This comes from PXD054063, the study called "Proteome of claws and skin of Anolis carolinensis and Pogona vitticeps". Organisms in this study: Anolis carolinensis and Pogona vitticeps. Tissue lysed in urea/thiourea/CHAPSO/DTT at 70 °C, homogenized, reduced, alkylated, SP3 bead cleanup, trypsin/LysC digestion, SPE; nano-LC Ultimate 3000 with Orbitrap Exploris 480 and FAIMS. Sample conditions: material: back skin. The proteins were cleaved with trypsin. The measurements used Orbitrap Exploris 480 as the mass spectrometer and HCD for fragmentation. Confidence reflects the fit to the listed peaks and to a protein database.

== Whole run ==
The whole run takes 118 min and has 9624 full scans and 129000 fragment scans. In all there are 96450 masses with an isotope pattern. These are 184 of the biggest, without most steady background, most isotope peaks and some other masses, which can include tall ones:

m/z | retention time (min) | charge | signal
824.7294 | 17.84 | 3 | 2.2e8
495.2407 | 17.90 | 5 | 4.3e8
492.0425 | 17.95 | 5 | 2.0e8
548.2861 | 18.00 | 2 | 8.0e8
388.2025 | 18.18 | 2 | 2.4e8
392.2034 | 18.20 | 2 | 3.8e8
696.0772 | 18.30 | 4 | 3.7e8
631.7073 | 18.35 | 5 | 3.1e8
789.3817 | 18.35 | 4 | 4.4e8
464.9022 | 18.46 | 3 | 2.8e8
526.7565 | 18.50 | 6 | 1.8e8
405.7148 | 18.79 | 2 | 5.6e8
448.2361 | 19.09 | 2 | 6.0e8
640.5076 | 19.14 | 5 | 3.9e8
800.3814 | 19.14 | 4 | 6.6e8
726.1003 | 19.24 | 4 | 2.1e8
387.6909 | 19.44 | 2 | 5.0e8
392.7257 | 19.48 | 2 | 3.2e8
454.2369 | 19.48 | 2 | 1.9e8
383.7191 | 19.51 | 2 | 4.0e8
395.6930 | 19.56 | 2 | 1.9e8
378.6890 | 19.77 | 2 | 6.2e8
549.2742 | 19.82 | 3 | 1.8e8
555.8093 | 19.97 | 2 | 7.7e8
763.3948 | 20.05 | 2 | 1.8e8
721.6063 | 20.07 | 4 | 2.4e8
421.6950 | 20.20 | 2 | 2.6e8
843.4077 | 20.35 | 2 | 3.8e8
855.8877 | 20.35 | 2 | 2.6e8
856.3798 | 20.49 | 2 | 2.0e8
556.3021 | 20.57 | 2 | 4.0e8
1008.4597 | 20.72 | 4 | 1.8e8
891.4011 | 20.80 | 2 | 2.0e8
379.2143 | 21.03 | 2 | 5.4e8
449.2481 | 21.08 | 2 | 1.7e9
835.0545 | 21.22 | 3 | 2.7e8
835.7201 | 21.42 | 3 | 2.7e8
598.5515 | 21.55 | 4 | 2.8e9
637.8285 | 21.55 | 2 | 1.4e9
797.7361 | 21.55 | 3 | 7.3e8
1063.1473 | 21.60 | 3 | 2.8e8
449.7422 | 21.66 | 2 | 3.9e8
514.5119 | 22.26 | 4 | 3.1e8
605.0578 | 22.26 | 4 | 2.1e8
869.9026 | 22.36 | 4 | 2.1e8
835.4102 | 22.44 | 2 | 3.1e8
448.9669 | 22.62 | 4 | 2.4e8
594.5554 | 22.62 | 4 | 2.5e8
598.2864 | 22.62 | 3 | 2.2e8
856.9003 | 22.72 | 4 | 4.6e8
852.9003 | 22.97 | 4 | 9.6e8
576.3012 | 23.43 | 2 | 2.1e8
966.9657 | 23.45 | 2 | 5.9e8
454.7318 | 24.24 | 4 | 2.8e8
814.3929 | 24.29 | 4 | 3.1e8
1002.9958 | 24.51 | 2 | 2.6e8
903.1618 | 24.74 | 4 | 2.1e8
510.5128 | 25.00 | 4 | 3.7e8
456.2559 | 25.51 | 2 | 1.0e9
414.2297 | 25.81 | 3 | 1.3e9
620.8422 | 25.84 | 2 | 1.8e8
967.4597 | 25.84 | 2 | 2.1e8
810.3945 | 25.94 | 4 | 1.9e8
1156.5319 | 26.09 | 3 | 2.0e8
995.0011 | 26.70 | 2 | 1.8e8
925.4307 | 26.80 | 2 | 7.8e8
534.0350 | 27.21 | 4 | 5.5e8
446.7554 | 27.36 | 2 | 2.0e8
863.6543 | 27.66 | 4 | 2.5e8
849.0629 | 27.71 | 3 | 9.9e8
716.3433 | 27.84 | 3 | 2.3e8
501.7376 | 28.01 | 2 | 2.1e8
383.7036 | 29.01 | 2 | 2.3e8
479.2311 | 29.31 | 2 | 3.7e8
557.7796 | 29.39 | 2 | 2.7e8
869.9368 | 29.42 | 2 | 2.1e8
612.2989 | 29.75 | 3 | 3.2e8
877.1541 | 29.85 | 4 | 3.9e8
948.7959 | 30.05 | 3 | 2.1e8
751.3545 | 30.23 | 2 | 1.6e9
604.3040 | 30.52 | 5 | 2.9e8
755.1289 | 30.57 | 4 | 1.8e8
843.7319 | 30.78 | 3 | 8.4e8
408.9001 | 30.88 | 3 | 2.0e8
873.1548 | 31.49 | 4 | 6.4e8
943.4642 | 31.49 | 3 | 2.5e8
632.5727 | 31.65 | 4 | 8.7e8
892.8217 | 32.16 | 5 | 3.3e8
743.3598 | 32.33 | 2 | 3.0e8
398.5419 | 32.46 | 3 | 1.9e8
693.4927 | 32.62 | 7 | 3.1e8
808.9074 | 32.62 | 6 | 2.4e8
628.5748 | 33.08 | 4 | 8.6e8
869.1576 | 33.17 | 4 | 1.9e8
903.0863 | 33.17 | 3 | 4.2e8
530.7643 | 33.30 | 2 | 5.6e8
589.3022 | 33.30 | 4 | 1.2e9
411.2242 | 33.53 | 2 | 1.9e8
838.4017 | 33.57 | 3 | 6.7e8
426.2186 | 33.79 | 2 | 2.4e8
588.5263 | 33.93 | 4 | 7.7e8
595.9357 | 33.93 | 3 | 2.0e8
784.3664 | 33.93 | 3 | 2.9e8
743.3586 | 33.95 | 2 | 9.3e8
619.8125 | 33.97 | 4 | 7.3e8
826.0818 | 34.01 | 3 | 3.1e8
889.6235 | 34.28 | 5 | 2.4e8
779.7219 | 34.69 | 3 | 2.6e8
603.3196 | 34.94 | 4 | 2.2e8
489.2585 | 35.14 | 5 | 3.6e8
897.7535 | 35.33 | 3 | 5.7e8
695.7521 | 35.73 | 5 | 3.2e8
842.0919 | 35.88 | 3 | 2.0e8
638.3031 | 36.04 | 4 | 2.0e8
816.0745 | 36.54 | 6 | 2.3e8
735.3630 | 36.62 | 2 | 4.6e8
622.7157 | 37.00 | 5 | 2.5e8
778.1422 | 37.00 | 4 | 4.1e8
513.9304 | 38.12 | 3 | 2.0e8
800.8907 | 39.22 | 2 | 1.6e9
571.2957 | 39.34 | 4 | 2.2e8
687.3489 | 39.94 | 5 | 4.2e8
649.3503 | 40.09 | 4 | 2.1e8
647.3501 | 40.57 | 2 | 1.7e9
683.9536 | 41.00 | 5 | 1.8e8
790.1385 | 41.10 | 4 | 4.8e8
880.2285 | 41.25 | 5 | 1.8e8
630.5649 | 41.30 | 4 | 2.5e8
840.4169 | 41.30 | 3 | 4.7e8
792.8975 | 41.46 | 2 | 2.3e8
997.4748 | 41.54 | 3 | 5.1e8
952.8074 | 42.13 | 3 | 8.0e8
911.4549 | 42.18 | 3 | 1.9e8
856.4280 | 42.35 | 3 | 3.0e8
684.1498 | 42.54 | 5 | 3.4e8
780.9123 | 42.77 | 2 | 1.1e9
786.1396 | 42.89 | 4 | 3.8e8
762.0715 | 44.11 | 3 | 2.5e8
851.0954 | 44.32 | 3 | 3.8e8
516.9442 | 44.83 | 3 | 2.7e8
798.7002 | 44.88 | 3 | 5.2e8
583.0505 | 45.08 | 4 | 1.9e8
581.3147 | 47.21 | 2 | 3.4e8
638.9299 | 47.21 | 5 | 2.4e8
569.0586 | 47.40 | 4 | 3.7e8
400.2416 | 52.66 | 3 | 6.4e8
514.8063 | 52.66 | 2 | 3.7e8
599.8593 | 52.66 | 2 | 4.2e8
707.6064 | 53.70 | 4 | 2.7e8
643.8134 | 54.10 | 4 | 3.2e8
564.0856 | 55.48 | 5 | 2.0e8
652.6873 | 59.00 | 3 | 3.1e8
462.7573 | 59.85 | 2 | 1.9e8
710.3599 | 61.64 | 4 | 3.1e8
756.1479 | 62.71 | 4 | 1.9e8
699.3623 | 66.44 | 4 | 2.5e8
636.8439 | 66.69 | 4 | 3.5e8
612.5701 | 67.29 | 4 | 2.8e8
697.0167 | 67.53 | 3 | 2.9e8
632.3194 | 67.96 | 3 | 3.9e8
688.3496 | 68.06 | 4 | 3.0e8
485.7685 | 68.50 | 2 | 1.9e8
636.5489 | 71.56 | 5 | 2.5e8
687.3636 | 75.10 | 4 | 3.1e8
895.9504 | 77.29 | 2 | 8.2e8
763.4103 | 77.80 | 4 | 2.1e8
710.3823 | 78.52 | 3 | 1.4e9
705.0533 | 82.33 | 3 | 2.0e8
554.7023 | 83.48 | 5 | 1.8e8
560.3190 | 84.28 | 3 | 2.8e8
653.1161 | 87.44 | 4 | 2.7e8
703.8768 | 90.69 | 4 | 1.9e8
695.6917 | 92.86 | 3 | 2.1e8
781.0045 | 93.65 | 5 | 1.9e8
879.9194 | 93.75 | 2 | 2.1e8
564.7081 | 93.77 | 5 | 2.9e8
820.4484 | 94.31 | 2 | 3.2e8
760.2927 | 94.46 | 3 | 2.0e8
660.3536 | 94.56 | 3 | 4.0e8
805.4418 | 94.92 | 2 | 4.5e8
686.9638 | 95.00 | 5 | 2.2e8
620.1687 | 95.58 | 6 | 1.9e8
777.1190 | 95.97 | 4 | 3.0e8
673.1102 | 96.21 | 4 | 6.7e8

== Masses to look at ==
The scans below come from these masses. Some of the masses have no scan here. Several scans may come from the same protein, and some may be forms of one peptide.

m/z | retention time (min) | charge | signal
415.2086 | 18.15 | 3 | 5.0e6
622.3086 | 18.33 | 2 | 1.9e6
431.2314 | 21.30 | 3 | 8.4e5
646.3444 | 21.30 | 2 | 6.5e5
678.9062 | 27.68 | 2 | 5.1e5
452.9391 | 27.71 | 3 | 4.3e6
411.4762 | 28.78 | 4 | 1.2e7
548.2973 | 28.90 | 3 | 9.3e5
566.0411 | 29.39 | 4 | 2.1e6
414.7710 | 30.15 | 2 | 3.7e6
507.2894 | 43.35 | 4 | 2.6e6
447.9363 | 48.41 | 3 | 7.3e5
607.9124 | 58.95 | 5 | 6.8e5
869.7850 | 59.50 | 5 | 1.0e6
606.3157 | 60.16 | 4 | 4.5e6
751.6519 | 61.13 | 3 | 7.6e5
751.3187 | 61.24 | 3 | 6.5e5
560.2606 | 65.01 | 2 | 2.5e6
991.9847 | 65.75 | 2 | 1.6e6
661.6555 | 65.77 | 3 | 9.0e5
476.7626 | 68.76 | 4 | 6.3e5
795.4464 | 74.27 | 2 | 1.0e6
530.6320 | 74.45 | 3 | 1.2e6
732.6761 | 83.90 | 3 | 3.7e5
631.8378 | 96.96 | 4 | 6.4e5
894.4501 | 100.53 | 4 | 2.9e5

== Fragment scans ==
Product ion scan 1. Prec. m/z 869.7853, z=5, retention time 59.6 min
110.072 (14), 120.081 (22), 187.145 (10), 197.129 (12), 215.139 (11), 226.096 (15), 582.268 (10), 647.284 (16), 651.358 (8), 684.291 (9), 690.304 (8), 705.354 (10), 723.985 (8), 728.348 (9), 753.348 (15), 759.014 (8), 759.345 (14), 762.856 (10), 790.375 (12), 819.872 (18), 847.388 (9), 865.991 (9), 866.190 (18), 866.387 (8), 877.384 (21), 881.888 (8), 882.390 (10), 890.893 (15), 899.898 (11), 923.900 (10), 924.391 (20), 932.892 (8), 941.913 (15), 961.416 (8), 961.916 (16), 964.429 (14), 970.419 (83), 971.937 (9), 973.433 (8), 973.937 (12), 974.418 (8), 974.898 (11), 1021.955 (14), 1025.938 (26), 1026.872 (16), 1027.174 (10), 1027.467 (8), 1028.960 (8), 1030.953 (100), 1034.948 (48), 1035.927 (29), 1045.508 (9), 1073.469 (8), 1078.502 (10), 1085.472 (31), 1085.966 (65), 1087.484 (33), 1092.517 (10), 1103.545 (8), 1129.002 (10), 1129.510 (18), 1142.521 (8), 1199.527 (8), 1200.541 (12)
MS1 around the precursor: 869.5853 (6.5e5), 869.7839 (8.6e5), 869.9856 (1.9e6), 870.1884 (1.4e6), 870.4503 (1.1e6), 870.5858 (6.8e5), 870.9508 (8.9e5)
Sequence: LTEATDHTPSFHGSETSFDLTEGEDDDFSRLDHASSSSSK via the M+2 peak
Confidence: 0.90
Protein: Fibrinogen alpha chain (FGA, A0A6J0SKZ0)
Fragment assignments: imm(H) at 110.07; imm(F) at 120.08; a2 at 187.15; b2-H2O at 197.13; b2 at 215.14; y6 at 582.27; y18³⁺ at 647.28; y19³⁺ at 690.30; y20³⁺ at 723.99; y14-H2O²⁺ at 753.35; b21³⁺ at 759.01; b21³⁺ isotope at 759.35; y8 at 790.38; y15²⁺ at 819.87; b16-H2O²⁺ at 847.39; precursor-NH3⁵⁺ at 865.99; precursor-NH3⁵⁺ isotope at 866.19; precursor-NH3⁵⁺ 2nd isotope at 866.39; y16²⁺ at 877.38; b17-H2O²⁺ at 890.89; b17²⁺ at 899.90; y17-H2O²⁺ at 932.89; y17²⁺ at 941.91; y18-H2O²⁺ at 961.42; y18-NH3²⁺ at 961.92; b18-H2O²⁺ at 964.43; y18²⁺ at 970.42; b18²⁺ at 973.43; b18²⁺ isotope at 973.94; b19-H2O²⁺ at 1021.96; y19-H2O²⁺ at 1025.94; b19²⁺ at 1030.95; y19²⁺ at 1034.95; b20-H2O²⁺ at 1078.50; y20²⁺ at 1085.47; y20²⁺ isotope at 1085.97; b20²⁺ at 1087.48; b21-H2O²⁺ at 1129.00; b21-H2O²⁺ isotope at 1129.51; y22²⁺ at 1199.53; b11 at 1200.54

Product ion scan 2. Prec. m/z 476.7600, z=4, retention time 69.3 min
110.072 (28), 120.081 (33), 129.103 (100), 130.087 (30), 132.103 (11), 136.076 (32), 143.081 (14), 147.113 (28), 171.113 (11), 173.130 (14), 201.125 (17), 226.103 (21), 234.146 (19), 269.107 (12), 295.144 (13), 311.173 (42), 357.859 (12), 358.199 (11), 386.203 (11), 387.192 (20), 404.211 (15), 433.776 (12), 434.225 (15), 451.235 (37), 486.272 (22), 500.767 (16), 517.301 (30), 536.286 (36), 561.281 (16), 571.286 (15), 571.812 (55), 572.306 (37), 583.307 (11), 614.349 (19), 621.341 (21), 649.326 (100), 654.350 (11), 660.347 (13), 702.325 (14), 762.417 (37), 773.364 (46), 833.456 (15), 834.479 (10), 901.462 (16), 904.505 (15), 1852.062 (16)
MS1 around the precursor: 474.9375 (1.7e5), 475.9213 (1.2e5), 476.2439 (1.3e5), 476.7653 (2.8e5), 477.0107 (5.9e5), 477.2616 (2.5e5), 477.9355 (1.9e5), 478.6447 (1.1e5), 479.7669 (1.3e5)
Sequence: DLRTYLAAVKAMHEASK
Confidence: 0.99
Protein: Myc box-dependent-interacting protein 1 isoform X1 (BIN1, A0ABM5F7G4)
Fragment assignments: imm(H) at 110.07; y1-H2O at 129.10; y1-NH3 at 130.09; imm(Y) at 136.08; internal-AA at 143.08; y1 at 147.11; internal-AV at 171.11; a2 at 201.13; y2 at 234.15; internal-MH at 269.11; y10³⁺ at 357.86; y7²⁺ at 387.19; y4 at 434.23; y8²⁺ at 451.24; b4 at 486.27; y9²⁺ at 500.77; y10²⁺ at 536.29; y5 at 571.29; y11²⁺ at 571.81; a5 at 621.34; b5 at 649.33; y6 at 702.33; b6 at 762.42; y7 at 773.36; b7 at 833.46; y8 at 901.46; b8 at 904.51

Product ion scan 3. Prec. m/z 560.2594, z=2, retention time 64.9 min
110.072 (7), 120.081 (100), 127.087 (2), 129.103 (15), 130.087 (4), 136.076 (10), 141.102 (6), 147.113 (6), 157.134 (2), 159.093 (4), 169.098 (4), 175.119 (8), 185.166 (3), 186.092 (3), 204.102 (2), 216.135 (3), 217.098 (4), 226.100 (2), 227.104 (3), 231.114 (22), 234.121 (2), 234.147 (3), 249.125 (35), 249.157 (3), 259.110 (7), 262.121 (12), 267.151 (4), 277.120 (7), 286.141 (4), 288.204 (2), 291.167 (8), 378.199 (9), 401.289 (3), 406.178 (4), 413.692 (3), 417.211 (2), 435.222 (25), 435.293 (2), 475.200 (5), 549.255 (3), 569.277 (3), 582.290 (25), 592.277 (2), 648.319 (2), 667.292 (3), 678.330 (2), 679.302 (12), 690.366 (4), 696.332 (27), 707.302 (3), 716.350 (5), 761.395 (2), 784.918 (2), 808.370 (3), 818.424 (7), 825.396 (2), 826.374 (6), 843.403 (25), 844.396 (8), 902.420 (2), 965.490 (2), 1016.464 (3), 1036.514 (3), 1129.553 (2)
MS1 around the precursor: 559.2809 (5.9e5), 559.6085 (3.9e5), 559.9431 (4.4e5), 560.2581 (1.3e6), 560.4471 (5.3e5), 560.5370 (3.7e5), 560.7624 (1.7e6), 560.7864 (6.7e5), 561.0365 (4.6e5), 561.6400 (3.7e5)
Sequence: EFFNFGSGSK
Confidence: 0.99
Protein: Fibrinogen alpha chain (FGA, A0A6J0SKZ0)
Fragment assignments: imm(F) at 120.08; y1-H2O at 129.10; y1-NH3 at 130.09; y1 at 147.11; y2-H2O at 216.14; y2 at 234.15; a2 at 249.13; b2-H2O at 259.11; internal-FN at 262.12; b2 at 277.12; y3 at 291.17; y4 at 378.20; b3-H2O at 406.18; y8-NH3²⁺ at 413.69; y5-H2O at 417.21; y5 at 435.22; y6 at 582.29; b5-H2O at 667.29; y7-H2O at 678.33; y7-NH3 at 679.30; y7 at 696.33; y8-H2O at 825.40; y8-NH3 at 826.37; y8 at 843.40

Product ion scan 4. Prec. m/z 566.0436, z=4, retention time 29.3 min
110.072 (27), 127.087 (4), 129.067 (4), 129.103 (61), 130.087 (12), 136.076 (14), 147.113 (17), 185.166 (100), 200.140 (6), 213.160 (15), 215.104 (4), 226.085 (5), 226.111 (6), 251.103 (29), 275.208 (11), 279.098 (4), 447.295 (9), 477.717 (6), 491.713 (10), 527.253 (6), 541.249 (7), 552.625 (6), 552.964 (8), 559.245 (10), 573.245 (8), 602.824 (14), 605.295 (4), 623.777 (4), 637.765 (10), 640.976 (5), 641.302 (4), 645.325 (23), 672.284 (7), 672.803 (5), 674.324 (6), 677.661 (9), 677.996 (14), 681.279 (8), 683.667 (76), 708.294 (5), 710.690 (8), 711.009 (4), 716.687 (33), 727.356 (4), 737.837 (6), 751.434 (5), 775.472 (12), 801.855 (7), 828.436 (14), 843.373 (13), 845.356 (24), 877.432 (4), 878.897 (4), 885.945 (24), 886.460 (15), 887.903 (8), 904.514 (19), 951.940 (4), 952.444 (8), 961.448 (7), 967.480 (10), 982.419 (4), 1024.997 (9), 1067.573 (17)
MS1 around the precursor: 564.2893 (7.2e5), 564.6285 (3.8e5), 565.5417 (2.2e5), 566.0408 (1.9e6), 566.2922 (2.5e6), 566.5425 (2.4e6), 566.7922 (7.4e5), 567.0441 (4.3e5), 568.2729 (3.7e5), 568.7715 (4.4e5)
Sequence: LVDYDSARHHYESLQTAKK
Confidence: 0.99
Protein: Myc box-dependent-interacting protein 1 isoform X1 (BIN1, A0ABM5F7G4)
Fragment assignments: imm(H) at 110.07; y1-H2O at 129.10; y1-NH3 at 130.09; imm(Y) at 136.08; y1 at 147.11; a2 at 185.17; internal-AK at 200.14; b2 at 213.16; internal-VD at 215.10; internal-DY-CO at 251.10; y2 at 275.21; internal-DY at 279.10; y4 at 447.30; y14³⁺ at 552.63; y14³⁺ isotope at 552.96; y10²⁺ at 602.82; y16³⁺ at 645.33; y17³⁺ at 683.67; y18³⁺ at 716.69; y7 at 775.47; y14²⁺ at 828.44; y15-NH3²⁺ at 877.43; y15²⁺ at 885.95; y8 at 904.51; y16²⁺ at 967.48; y17²⁺ at 1025.00; y9 at 1067.57

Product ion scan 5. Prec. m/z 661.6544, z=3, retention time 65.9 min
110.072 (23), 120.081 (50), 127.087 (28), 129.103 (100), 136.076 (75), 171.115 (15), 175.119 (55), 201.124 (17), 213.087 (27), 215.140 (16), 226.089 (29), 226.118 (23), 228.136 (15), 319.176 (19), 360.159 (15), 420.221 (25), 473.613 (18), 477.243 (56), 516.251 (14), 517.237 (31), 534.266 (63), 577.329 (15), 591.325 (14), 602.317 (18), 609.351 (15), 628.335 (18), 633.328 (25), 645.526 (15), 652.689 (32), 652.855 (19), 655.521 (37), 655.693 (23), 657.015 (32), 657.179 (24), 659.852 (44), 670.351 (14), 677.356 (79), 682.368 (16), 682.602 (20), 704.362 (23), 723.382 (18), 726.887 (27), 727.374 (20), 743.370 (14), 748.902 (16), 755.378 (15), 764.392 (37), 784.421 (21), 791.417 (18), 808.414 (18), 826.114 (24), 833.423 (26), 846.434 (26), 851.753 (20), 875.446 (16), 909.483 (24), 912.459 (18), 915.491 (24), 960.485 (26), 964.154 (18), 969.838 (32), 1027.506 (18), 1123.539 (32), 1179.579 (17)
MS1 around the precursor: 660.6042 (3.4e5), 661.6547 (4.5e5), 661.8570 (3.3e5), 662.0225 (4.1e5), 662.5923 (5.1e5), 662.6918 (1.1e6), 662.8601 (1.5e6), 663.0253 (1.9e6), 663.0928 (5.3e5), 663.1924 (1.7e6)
Sequence: VTSSGGGGSGLPDFSSLGSSAR
Confidence: 0.90
Protein: Fibrinogen alpha chain (FGA, A0A6J0SKZ0)
Fragment assignments: imm(F) at 120.08; y1 at 175.12; b2 at 201.12; y4 at 420.22; y5 at 477.24; y7 at 677.36; y8 at 764.39; y11 at 1123.54

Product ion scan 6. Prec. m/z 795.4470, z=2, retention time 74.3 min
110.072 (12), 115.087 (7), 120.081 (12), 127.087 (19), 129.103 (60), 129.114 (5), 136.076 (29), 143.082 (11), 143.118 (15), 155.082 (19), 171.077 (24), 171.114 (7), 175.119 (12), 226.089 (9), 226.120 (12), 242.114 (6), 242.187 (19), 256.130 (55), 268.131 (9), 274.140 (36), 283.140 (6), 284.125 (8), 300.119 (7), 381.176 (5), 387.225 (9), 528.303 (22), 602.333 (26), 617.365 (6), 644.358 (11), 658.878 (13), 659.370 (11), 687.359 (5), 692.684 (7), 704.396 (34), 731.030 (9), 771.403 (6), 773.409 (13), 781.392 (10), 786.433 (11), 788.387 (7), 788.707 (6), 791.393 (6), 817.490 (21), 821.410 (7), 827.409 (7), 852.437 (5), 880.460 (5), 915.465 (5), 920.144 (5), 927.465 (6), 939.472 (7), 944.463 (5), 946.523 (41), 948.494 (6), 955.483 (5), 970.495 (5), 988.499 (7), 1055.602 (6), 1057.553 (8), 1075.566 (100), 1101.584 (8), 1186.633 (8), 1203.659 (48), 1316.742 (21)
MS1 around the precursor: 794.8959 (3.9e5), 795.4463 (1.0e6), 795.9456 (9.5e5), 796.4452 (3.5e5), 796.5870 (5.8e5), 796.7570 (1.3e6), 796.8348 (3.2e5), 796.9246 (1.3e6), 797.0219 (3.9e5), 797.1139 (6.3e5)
Sequence: SSVLKEEISTVLER
Confidence: 0.99
Protein: Fibrinogen alpha chain (FGA, A0A6J0SKZ0)
Fragment assignments: imm(R) at 129.11; y1 at 175.12; internal-LK at 242.19; b3-H2O at 256.13; b3 at 274.14; b4 at 387.23; y10²⁺ at 602.33; y5 at 617.37; b6 at 644.36; y11²⁺ at 658.88; y6 at 704.40; b7 at 773.41; precursor-H2O²⁺ at 786.43; y8 at 946.52; b10-NH3 at 1057.55; y9 at 1075.57; y10-NH3 at 1186.63; y10 at 1203.66; y11 at 1316.74

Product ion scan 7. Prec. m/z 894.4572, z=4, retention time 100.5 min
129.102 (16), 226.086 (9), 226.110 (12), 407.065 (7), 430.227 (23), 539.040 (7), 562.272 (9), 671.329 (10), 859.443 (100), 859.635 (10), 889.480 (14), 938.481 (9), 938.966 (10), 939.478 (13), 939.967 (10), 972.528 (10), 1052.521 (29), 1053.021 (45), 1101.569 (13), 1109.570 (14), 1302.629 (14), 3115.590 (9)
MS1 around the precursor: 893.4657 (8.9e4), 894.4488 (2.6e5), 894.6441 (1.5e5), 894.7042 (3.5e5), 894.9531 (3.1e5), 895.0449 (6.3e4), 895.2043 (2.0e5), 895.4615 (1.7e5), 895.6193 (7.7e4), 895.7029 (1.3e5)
Sequence: AEEELVKAQKVFEEMNIDLQEELPSLWNSR
Confidence: 0.60
Protein: Myc box-dependent-interacting protein 1 isoform X1 (BIN1, A0ABM5F7G4), if the peptide is right
Fragment assignments: y7²⁺ at 430.23; y4 at 562.27; b6 at 671.33; y7 at 859.44; b24³⁺ at 938.48; y8 at 972.53; b18²⁺ at 1052.52; b18²⁺ isotope at 1053.02; y9 at 1101.57; b10-NH3 at 1109.57

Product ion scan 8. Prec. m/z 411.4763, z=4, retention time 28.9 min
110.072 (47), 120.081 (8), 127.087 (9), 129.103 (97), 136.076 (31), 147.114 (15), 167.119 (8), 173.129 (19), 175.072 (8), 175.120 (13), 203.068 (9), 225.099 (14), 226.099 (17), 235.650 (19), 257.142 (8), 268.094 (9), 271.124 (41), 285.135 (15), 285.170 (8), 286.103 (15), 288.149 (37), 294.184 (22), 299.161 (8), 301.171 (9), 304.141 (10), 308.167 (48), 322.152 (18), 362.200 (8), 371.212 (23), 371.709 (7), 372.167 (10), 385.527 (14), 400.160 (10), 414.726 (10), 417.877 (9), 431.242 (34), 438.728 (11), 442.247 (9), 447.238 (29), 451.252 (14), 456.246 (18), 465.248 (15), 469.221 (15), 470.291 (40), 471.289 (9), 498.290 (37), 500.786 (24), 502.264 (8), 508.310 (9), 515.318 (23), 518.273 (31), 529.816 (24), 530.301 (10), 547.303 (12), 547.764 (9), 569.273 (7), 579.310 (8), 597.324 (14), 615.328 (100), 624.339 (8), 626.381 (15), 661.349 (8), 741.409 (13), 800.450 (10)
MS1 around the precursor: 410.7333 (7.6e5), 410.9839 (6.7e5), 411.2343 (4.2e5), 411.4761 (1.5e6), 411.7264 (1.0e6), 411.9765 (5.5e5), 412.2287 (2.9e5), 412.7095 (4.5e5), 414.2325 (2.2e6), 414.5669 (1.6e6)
Sequence: MRPLKDSTVPSHFK
Confidence: 0.99
Protein: Fibrinogen alpha chain (FGA, A0A6J0SKZ0)
Fragment assignments: imm(H) at 110.07; imm(F) at 120.08; y1-H2O at 129.10; y1 at 147.11; internal-DS-CO at 175.07; internal-DS at 203.07; internal-SH at 225.10; internal-HF-CO at 257.14; b2-NH3 at 271.12; internal-HF at 285.14; b2 at 288.15; y2 at 294.18; y5-H2O²⁺ at 299.16; internal-PSH-H2O at 304.14; y5²⁺ at 308.17; internal-PSH at 322.15; b6-H2O²⁺ at 362.20; b6²⁺ at 371.21; internal-SHF at 372.17; b7²⁺ at 414.73; y3 at 431.24; b8-H2O²⁺ at 456.25; b8²⁺ at 465.25; internal-PSHF at 469.22; a4 at 470.29; b4 at 498.29; y4 at 518.27; y5-H2O at 597.32; y5 at 615.33; b5 at 626.38; b6 at 741.41

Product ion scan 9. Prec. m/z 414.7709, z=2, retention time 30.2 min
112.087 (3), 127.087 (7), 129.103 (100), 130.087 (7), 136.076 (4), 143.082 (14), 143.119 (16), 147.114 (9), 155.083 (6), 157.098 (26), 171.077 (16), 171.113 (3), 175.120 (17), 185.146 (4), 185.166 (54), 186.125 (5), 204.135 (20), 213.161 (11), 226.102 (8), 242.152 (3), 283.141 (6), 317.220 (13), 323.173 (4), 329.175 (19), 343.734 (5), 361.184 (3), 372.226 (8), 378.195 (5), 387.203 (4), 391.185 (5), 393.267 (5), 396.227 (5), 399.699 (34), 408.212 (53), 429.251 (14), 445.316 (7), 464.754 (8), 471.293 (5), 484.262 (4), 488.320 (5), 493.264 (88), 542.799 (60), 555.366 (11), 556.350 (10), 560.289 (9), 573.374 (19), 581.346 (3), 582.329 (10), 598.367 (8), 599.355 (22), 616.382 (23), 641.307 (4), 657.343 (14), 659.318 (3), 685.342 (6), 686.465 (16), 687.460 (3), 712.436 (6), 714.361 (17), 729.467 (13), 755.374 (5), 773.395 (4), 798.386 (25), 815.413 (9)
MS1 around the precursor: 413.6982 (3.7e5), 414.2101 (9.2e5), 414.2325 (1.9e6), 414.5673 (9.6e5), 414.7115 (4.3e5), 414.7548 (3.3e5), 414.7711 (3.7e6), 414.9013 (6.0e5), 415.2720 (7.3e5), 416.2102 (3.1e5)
Sequence: VLQK[Carbamyl]LGK
Confidence: 0.90
Protein: Myc box-dependent-interacting protein 1 isoform X1 (BIN1, A0ABM5F7G4)
Fragment assignments: y1-H2O at 129.10; y1-NH3 at 130.09; y1 at 147.11; a2 at 185.17; y2-H2O at 186.13; y2 at 204.14; b2 at 213.16; y3 at 317.22; y4-NH3 at 471.29; y4 at 488.32; y5-NH3 at 599.36; y5 at 616.38; y6-NH3 at 712.44; y6 at 729.47

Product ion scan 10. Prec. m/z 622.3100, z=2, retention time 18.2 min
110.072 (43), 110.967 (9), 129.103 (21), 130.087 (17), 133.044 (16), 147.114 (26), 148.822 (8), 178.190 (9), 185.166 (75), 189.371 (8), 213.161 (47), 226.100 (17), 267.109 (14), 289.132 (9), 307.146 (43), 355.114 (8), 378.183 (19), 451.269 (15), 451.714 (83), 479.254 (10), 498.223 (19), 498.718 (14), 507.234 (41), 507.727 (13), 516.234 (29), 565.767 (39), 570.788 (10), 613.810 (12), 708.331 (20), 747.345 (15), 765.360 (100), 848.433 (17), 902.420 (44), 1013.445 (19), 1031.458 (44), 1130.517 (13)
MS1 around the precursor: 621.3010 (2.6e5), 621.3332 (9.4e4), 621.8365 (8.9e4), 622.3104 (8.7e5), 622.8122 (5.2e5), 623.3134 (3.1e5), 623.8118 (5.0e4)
Sequence: IVEHGTQTAC[Carbamidomethyl]K
Confidence: 0.99
Protein: Fibrinogen alpha chain (FGA, A0A6J0SKZ0)
Fragment assignments: imm(H) at 110.07; y1-H2O at 129.10; y1-NH3 at 130.09; imm(C(cam)) at 133.04; y1 at 147.11; a2 at 185.17; b2 at 213.16; internal-EH at 267.11; y2-H2O at 289.13; y2 at 307.15; y3 at 378.18; y8²⁺ at 451.71; y9-H2O²⁺ at 507.23; y9-NH3²⁺ at 507.73; y9²⁺ at 516.23; y10²⁺ at 565.77; y6 at 708.33; y7-H2O at 747.35; y7 at 765.36; b8-H2O at 848.43; y8 at 902.42; y9-H2O at 1013.45; y9 at 1031.46; y10 at 1130.52

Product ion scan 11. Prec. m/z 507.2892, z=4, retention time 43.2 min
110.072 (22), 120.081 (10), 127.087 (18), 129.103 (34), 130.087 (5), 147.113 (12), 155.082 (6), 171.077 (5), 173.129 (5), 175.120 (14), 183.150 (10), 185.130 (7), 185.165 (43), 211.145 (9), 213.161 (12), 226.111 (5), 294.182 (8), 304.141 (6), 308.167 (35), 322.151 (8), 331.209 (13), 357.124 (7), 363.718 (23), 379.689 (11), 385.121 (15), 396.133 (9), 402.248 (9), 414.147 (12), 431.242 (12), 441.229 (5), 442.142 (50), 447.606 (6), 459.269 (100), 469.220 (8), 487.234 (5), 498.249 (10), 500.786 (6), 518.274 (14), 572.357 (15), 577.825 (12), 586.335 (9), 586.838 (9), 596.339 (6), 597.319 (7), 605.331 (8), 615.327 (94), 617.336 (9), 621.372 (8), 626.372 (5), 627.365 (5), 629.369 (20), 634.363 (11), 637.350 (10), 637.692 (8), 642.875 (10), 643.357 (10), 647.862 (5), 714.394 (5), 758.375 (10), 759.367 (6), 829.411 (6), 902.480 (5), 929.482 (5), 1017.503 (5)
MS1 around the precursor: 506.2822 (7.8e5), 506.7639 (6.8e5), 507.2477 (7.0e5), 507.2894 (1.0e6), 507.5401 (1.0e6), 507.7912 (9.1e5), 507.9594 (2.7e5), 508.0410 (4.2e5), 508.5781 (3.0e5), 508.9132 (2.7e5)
Sequence: VLK[Carbamyl]MRPLKDSTVPSHFK
Confidence: 0.50
Also possible: VLKMRPLK[Carbamyl]DSTVPSHFK 0.30
The fragments leave the site open.
Protein: Fibrinogen alpha chain (FGA, A0A6J0SKZ0), if the peptide is right
Fragment assignments, taking the likeliest candidate: imm(H) at 110.07; imm(F) at 120.08; y1-H2O at 129.10; y1-NH3 at 130.09; y1 at 147.11; a2 at 185.17; b2 at 213.16; y2 at 294.18; internal-PSH-H2O at 304.14; y5²⁺ at 308.17; internal-PSH at 322.15; y3 at 431.24; internal-PSHF at 469.22; y4 at 518.27; y5-H2O at 597.32; y15³⁺ at 605.33; y5 at 615.33; y6 at 714.39; y8 at 902.48; y9 at 1017.50

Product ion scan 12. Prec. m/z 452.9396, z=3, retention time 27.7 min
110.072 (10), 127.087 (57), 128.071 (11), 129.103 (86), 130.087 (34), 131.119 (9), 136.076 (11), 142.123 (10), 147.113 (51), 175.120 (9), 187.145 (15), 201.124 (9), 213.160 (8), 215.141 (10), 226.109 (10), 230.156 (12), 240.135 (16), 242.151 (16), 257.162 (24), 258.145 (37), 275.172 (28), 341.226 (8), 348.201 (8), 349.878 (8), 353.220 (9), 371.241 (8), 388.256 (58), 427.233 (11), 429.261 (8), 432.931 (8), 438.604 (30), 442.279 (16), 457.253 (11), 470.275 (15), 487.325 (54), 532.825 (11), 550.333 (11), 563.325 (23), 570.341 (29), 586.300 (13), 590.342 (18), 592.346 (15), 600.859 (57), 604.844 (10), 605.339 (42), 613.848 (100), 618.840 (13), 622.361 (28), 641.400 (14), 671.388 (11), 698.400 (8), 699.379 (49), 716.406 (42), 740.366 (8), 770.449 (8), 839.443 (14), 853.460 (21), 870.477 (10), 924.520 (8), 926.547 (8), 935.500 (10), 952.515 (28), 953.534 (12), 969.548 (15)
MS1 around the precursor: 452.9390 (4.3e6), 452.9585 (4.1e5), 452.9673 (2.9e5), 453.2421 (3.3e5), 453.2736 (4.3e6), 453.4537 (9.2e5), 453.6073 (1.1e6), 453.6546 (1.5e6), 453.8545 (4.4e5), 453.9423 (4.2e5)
Sequence: LTRAQEK[Carbamyl]VLQK
Confidence: 0.90
Protein: Myc box-dependent-interacting protein 1 isoform X1 (BIN1, A0ABM5F7G4)
Fragment assignments: y1-H2O at 129.10; y1-NH3 at 130.09; y1 at 147.11; a2 at 187.15; internal-VL at 213.16; b2 at 215.14; internal-LQ at 242.15; y2-H2O at 257.16; y2-NH3 at 258.15; y2 at 275.17; b3 at 371.24; y3 at 388.26; b7-NH3²⁺ at 427.23; b4 at 442.28; internal-TRAQ at 457.25; y4 at 487.33; y9-NH3²⁺ at 563.33; b5 at 570.34; y10-NH3²⁺ at 613.85; y10²⁺ at 622.36; y5-NH3 at 641.40; a6 at 671.39; b6 at 699.38; y6-NH3 at 770.45; b7-NH3 at 853.46; b7 at 870.48; b8-NH3 at 952.52; b8 at 969.55

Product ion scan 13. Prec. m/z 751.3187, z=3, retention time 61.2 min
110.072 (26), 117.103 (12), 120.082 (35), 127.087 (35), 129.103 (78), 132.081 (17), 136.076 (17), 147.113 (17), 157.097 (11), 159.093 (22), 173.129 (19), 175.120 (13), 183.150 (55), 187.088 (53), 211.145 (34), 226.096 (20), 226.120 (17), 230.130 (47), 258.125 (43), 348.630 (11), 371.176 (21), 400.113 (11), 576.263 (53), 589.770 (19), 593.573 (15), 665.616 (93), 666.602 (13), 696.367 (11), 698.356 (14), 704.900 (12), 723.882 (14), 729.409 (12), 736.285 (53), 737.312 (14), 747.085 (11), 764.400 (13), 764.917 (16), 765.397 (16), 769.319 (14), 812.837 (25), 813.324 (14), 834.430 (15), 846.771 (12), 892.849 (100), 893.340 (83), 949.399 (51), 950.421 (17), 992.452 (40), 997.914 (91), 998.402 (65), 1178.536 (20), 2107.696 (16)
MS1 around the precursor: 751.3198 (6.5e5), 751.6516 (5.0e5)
Sequence: AWPLC[Carbamidomethyl]SDDEWGAKC[Carbamidomethyl]PSGC[Carbamidomethyl]R
Confidence: 0.99
Protein: Fibrinogen alpha chain (FGA, A0A6J0SKZ0)
Fragment assignments: imm(W) at 159.09; y1 at 175.12; a2 at 230.13; b2 at 258.13; internal-PLC[Carbamidomethyl] at 371.18; y5 at 576.26; y10²⁺ at 589.77; y17³⁺ at 665.62; y6 at 736.29; y13²⁺ at 769.32; y14²⁺ at 812.84; y15²⁺ at 892.85; y16²⁺ at 949.40; y9 at 992.45; y17²⁺ at 997.91; y10 at 1178.54

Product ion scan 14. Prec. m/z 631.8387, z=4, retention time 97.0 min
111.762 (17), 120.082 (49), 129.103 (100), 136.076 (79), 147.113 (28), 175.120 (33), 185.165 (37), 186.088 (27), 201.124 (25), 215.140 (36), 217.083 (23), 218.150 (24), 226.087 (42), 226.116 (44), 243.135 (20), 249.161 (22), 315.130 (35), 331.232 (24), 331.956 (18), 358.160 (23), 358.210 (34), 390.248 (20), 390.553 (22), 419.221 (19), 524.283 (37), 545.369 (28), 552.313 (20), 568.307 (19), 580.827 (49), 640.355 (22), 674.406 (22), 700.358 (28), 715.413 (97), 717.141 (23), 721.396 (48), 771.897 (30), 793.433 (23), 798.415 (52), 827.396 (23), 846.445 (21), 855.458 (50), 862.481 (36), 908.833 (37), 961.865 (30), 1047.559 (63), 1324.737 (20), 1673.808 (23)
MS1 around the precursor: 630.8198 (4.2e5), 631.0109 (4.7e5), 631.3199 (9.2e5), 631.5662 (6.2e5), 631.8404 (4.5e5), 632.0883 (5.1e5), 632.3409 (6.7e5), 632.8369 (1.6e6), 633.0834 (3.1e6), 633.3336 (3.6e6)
Sequence: LVDQALLTMDTYLGQFPDIKSR
Confidence: 0.90
Protein: Myc box-dependent-interacting protein 1 isoform X1 (BIN1, A0ABM5F7G4)
Fragment assignments: imm(F) at 120.08; imm(Y) at 136.08; y1 at 175.12; a2 at 185.17; internal-DQA at 315.13; y6²⁺ at 358.21; y3 at 390.25; y9²⁺ at 524.28; y10²⁺ at 580.83; y6 at 715.41; y14-NH3²⁺ at 827.40; y7 at 862.48; y9 at 1047.56

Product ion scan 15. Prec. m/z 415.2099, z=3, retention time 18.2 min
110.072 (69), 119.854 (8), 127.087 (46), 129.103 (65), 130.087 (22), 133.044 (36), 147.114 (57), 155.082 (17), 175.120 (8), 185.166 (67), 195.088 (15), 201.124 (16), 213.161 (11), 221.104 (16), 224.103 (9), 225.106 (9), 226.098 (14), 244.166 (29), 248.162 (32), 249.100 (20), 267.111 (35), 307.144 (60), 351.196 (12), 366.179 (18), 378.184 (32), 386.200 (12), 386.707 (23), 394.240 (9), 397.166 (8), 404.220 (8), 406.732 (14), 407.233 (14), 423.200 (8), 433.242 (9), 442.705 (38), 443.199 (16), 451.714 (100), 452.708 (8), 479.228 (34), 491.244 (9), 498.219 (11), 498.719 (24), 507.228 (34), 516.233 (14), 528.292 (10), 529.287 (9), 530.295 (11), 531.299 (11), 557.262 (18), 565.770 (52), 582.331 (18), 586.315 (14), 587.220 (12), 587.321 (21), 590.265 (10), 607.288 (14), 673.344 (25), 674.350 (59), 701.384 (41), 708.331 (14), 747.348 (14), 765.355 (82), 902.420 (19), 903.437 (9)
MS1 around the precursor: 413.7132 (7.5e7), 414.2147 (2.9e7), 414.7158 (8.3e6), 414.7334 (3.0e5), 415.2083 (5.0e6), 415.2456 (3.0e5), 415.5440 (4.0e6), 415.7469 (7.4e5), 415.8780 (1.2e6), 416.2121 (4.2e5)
The same neutral mass as scan 10, in a different charge state and at about the same time. The peaks in common include that scan's y2, y3, y6, y7, y8, y8²⁺, y9²⁺ and y10²⁺.
Sequence: IVEHGTQTAC[Carbamidomethyl]K
Confidence: 0.99
Protein: Fibrinogen alpha chain (FGA, A0A6J0SKZ0)
Fragment assignments: imm(H) at 110.07; y1-H2O at 129.10; y1-NH3 at 130.09; imm(C(cam)) at 133.04; y1 at 147.11; a2 at 185.17; internal-HG at 195.09; b2 at 213.16; internal-EH-H2O at 249.10; internal-EH at 267.11; y2 at 307.14; internal-VEH at 366.18; y3 at 378.18; internal-VEHG at 423.20; y8-H2O²⁺ at 442.71; y8-NH3²⁺ at 443.20; y8²⁺ at 451.71; y4 at 479.23; y9-H2O²⁺ at 507.23; y9²⁺ at 516.23; y10-NH3²⁺ at 557.26; y10²⁺ at 565.77; y5-NH3 at 590.27; y5 at 607.29; y6 at 708.33; y7-H2O at 747.35; y7 at 765.36; y8 at 902.42

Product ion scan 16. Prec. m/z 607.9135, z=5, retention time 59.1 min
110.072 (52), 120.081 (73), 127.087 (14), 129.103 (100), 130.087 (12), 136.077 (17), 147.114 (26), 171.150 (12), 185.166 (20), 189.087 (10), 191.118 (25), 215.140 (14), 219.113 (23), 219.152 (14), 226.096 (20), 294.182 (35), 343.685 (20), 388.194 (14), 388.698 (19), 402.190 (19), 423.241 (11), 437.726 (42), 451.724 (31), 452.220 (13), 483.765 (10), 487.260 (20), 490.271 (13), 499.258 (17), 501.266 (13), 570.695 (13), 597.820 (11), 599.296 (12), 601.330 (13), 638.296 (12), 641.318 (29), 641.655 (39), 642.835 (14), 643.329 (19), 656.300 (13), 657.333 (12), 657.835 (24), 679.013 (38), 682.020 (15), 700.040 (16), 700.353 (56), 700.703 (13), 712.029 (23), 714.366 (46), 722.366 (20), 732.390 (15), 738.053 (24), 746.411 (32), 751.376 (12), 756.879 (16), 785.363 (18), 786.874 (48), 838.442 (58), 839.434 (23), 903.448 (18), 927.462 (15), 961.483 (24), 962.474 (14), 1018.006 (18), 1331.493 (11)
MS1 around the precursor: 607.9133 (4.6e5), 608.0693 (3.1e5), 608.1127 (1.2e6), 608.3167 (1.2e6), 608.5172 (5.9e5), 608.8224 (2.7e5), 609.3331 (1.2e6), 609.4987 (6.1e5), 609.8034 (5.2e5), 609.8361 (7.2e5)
Sequence: TSHDSKFVVIGNTHIN[Deamidated]GFNKGGSTLEFK
Confidence: 0.95
Protein: Fibrinogen alpha chain (FGA, A0A6J0SKZ0)
Fragment assignments: imm(H) at 110.07; imm(F) at 120.08; y1-H2O at 129.10; y1-NH3 at 130.09; y1 at 147.11; b2 at 189.09; internal-TL at 215.14; y2 at 294.18; b7²⁺ at 402.19; b8²⁺ at 451.72; y9²⁺ at 483.77; b6-H2O at 638.30; y18³⁺ at 641.32; y18³⁺ isotope at 641.66; y12²⁺ at 642.84; b12²⁺ at 643.33; b6 at 656.30; y19³⁺ at 679.01; y13²⁺ at 700.35; y20³⁺ at 712.03; y14²⁺ at 756.88; b7-H2O at 785.36; y8 at 838.44; y18²⁺ at 961.48; y19²⁺ at 1018.01

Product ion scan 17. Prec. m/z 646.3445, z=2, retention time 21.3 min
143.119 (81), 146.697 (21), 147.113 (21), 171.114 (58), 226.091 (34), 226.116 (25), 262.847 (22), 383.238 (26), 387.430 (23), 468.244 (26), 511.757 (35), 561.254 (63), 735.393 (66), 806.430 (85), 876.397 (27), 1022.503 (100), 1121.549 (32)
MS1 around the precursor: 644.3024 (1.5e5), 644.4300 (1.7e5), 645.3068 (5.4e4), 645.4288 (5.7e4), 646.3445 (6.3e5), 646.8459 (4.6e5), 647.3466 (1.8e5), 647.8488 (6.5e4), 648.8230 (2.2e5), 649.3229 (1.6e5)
Sequence: GLVSEAGGTHHVK
Confidence: 0.99
Protein: Fibrinogen alpha chain (FGA, A0A6J0SKZ0)
Fragment assignments: a2 at 143.12; y1 at 147.11; b2 at 171.11; y3 at 383.24; y9²⁺ at 468.24; y10²⁺ at 511.76; y7 at 735.39; y8 at 806.43; y10 at 1022.50

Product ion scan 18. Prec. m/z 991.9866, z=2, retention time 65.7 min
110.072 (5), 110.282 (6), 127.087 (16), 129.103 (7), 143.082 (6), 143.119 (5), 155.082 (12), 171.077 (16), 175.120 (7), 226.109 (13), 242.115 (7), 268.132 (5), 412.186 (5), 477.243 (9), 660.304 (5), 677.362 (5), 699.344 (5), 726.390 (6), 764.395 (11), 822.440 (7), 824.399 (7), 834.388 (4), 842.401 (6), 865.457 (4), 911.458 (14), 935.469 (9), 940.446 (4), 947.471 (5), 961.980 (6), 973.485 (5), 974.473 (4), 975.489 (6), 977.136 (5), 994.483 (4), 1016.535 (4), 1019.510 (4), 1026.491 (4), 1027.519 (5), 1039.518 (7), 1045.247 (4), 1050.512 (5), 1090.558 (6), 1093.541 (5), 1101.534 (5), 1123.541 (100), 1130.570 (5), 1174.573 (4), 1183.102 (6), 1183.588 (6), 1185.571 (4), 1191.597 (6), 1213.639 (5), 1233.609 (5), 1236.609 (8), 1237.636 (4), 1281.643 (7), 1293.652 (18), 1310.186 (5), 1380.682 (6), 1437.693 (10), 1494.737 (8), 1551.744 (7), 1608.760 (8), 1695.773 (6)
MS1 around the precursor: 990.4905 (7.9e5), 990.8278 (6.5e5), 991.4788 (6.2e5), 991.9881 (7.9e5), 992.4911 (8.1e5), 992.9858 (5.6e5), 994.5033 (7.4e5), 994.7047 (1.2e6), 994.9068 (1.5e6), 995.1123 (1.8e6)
Same neutral mass as scan 5, at another charge and at about the same time. The peaks in common include scan 5's y1, y5, y7, y8 and y11.
Sequence: VTSSGGGGSGLPDFSSLGSSAR
Confidence: 0.90
Protein: Fibrinogen alpha chain (FGA, A0A6J0SKZ0)
Fragment assignments: y1 at 175.12; y5 at 477.24; y7 at 677.36; y8 at 764.40; b11-H2O at 842.40; y9 at 911.46; y10 at 1026.49; y11 at 1123.54; y12 at 1236.61; y13 at 1293.65; y14 at 1380.68; y15 at 1437.69; y16 at 1494.74; y17 at 1551.74; y18 at 1608.76; y19 at 1695.77

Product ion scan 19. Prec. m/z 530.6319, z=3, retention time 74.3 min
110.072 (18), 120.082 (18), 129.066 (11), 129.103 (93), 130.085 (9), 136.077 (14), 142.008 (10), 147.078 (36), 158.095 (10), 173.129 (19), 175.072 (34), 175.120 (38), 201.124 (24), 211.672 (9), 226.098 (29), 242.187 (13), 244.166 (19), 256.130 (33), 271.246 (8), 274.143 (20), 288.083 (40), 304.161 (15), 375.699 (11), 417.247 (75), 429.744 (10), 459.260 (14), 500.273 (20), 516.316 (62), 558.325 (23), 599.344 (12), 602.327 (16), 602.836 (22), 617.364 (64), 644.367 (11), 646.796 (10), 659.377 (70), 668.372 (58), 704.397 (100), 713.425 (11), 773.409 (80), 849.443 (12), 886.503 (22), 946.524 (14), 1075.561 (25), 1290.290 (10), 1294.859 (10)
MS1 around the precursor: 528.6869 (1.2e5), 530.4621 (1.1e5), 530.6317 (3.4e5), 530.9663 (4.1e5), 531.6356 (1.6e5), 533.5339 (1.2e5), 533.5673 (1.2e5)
The same neutral mass as scan 6, in a different charge state and at about the same time. Recurring here: scan 6's b6, b7, y1, y5, y6, y8, y9 and y10²⁺.
Sequence: SSVLKEEISTVLER
Confidence: 0.99
Protein: Fibrinogen alpha chain (FGA, A0A6J0SKZ0)
Fragment assignments: a2 at 147.08; y1-NH3 at 158.10; internal-IS-CO at 173.13; b2 at 175.07; y1 at 175.12; internal-IS at 201.12; internal-LK at 242.19; b3-H2O at 256.13; b3 at 274.14; y2 at 304.16; y3 at 417.25; internal-LKEE at 500.27; y4 at 516.32; y5-H2O at 599.34; y10²⁺ at 602.33; y5 at 617.36; b6 at 644.37; y6 at 704.40; b7 at 773.41; b8 at 886.50; y8 at 946.52; y9 at 1075.56

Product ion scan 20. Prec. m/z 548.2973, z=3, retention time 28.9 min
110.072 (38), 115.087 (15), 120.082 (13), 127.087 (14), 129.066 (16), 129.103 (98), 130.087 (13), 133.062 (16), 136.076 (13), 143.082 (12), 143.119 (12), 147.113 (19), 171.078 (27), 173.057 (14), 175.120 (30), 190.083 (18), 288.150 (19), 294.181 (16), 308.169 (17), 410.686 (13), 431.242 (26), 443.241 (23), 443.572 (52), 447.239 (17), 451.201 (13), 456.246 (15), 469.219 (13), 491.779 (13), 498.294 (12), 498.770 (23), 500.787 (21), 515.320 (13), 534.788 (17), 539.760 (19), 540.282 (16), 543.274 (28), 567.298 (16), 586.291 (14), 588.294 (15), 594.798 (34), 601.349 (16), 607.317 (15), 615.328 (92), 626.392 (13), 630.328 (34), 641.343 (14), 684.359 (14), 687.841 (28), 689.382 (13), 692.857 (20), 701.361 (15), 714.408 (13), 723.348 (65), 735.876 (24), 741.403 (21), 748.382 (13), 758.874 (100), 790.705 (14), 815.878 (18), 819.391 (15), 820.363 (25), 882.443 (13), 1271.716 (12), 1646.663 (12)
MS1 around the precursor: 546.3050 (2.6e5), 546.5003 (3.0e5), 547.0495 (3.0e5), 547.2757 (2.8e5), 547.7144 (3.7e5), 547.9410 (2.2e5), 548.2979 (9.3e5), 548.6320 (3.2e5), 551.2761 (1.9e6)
Same neutral mass as scan 8, at another charge and at about the same time. The peaks in common include scan 8's b4, b5, b6, y1, y2, y3, y5 and y5²⁺.
Sequence: MRPLKDSTVPSHFK
Confidence: 0.99
Protein: Fibrinogen alpha chain (FGA, A0A6J0SKZ0)
Fragment assignments: imm(H) at 110.07; imm(F) at 120.08; y1-H2O at 129.10; y1-NH3 at 130.09; y1 at 147.11; b2 at 288.15; y2 at 294.18; y5²⁺ at 308.17; y3 at 431.24; b8-H2O²⁺ at 456.25; internal-PSHF at 469.22; b4 at 498.29; y5 at 615.33; b5 at 626.39; y6 at 714.41; b6 at 741.40

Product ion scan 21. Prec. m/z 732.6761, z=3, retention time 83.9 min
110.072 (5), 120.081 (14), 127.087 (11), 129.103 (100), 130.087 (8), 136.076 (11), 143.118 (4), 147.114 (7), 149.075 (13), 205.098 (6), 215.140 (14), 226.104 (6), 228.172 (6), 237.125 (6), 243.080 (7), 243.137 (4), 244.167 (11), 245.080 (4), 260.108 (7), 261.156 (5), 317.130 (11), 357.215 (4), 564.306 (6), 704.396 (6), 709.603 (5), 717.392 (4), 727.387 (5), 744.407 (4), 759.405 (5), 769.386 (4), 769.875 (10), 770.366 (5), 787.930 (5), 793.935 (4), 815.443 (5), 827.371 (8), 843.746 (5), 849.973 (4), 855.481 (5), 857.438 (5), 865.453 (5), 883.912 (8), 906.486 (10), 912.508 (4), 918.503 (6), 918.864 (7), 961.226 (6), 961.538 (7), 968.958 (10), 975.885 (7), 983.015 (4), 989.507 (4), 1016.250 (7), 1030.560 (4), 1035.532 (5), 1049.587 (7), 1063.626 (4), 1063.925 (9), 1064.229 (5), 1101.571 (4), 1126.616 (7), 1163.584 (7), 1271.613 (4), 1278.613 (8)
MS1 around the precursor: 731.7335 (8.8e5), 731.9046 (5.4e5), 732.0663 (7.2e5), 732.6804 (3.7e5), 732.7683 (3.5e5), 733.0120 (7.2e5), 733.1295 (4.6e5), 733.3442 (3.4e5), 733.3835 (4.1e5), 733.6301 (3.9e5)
Sequence: MQGLIDEMDQEFNDRINK
Confidence: 0.99
Protein: Fibrinogen alpha chain (FGA, A0A6J0SKZ0)
Fragment assignments: imm(F) at 120.08; y1-H2O at 129.10; y1-NH3 at 130.09; y1 at 147.11; b2-NH3 at 243.08; b2 at 260.11; y2 at 261.16; b3 at 317.13; y3-NH3 at 357.22; y6 at 759.41; y13²⁺ at 827.37; y14²⁺ at 883.91; y7 at 906.49; y16²⁺ at 968.96; y8 at 1035.53; y9 at 1163.58; y10 at 1278.61

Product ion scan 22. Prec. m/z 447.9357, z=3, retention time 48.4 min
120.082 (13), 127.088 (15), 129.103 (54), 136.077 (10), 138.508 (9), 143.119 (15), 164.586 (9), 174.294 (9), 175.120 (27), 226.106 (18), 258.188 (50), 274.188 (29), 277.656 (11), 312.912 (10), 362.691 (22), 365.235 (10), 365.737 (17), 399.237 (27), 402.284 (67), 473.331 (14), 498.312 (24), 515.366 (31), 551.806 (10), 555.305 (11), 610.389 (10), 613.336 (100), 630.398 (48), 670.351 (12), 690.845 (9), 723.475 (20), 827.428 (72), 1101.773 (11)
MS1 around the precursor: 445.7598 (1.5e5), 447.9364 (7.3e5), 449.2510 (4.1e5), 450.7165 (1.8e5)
Sequence: RLEVDVDIKVR
Confidence: 0.99
Protein: Fibrinogen alpha chain (FGA, A0A6J0SKZ0)
Fragment assignments: b2-NH3²⁺ at 127.09; y1 at 175.12; y4²⁺ at 258.19; y2 at 274.19; y6²⁺ at 365.24; b3 at 399.24; y3 at 402.28; b4 at 498.31; y4 at 515.37; b5 at 613.34; y5 at 630.40; b7 at 827.43

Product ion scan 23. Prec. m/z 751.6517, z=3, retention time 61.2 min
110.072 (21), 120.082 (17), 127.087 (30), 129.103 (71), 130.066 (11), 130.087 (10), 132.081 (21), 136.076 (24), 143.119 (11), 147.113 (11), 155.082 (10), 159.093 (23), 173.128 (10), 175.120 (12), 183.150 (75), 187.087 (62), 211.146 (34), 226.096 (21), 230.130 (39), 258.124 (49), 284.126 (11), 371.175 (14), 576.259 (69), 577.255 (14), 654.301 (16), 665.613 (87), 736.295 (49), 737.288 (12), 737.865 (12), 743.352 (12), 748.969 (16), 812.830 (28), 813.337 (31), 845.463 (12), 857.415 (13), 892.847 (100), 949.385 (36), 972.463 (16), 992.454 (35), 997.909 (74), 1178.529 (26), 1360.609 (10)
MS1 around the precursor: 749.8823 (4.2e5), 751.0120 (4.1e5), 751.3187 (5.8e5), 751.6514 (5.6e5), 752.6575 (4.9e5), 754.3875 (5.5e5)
Sequence: AWPLC[Carbamidomethyl]SDDEWGAKC[Carbamidomethyl]PSGC[Carbamidomethyl]R via the M+1 peak
Confidence: 0.99
Protein: Fibrinogen alpha chain (FGA, A0A6J0SKZ0)
Fragment assignments: imm(W) at 159.09; y1 at 175.12; internal-PL-CO at 183.15; internal-PL at 211.15; a2 at 230.13; b2 at 258.12; internal-PLC[Carbamidomethyl] at 371.18; y5 at 576.26; y11²⁺ at 654.30; y17³⁺ at 665.61; y6 at 736.30; y14²⁺ at 812.83; y14²⁺ isotope at 813.34; y15²⁺ at 892.85; y16²⁺ at 949.39; y9 at 992.45; y17²⁺ at 997.91; y10 at 1178.53

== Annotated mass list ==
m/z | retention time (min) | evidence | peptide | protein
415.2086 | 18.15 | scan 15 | IVEHGTQTAC[Carbamidomethyl]K | FGA
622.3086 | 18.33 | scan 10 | IVEHGTQTAC[Carbamidomethyl]K | FGA
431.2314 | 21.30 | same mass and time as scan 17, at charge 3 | GLVSEAGGTHHVK | FGA
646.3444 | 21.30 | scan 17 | GLVSEAGGTHHVK | FGA
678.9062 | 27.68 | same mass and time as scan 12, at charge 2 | LTRAQEK[Carbamyl]VLQK | BIN1
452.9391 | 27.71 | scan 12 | LTRAQEK[Carbamyl]VLQK | BIN1
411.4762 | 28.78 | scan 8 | MRPLKDSTVPSHFK | FGA
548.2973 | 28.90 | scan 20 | MRPLKDSTVPSHFK | FGA
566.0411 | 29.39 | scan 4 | LVDYDSARHHYESLQTAKK | BIN1
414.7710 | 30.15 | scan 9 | VLQK[Carbamyl]LGK | BIN1
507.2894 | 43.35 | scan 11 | VLK[Carbamyl]MRPLKDSTVPSHFK (only a guess) | FGA, if the peptide is right
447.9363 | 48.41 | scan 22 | RLEVDVDIKVR | FGA
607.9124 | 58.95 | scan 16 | TSHDSKFVVIGNTHIN[Deamidated]GFNKGGSTLEFK | FGA
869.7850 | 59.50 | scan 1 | LTEATDHTPSFHGSETSFDLTEGEDDDFSRLDHASSSSSK via the M+2 peak | FGA
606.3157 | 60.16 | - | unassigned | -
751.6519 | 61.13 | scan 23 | AWPLC[Carbamidomethyl]SDDEWGAKC[Carbamidomethyl]PSGC[Carbamidomethyl]R via the M+1 peak | FGA
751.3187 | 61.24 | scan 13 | AWPLC[Carbamidomethyl]SDDEWGAKC[Carbamidomethyl]PSGC[Carbamidomethyl]R | FGA
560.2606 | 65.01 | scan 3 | EFFNFGSGSK | FGA
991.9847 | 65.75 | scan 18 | VTSSGGGGSGLPDFSSLGSSAR | FGA
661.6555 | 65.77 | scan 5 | VTSSGGGGSGLPDFSSLGSSAR | FGA
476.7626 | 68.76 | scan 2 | DLRTYLAAVKAMHEASK | BIN1
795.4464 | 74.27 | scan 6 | SSVLKEEISTVLER | FGA
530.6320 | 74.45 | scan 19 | SSVLKEEISTVLER | FGA
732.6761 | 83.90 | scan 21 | MQGLIDEMDQEFNDRINK | FGA
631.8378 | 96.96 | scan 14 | LVDQALLTMDTYLGQFPDIKSR | BIN1
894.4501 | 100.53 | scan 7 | AEEELVKAQKVFEEMNIDLQEELPSLWNSR (uncertain) | BIN1, if the peptide is right

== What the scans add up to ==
- Scans 1, 3, 5, 6, 8, 10, 13, 15, 16, 17, 18, 19, 20, 21, 22 and 23: 11 peptides of Fibrinogen alpha chain (FGA, A0A6J0SKZ0). These scans cover residues 51-61, 65-101, 116-129, 182-192, 240-253 and 364-476 of its 755 residues. Scan 11 may belong here too.
- Scans 2, 4, 9, 12 and 14: 5 peptides of Myc box-dependent-interacting protein 1 isoform X1 (BIN1, A0ABM5F7G4). These scans cover residues 21-34, 63-79, 117-138 and 146-164 of its 619 residues. Scan 7 may belong here too.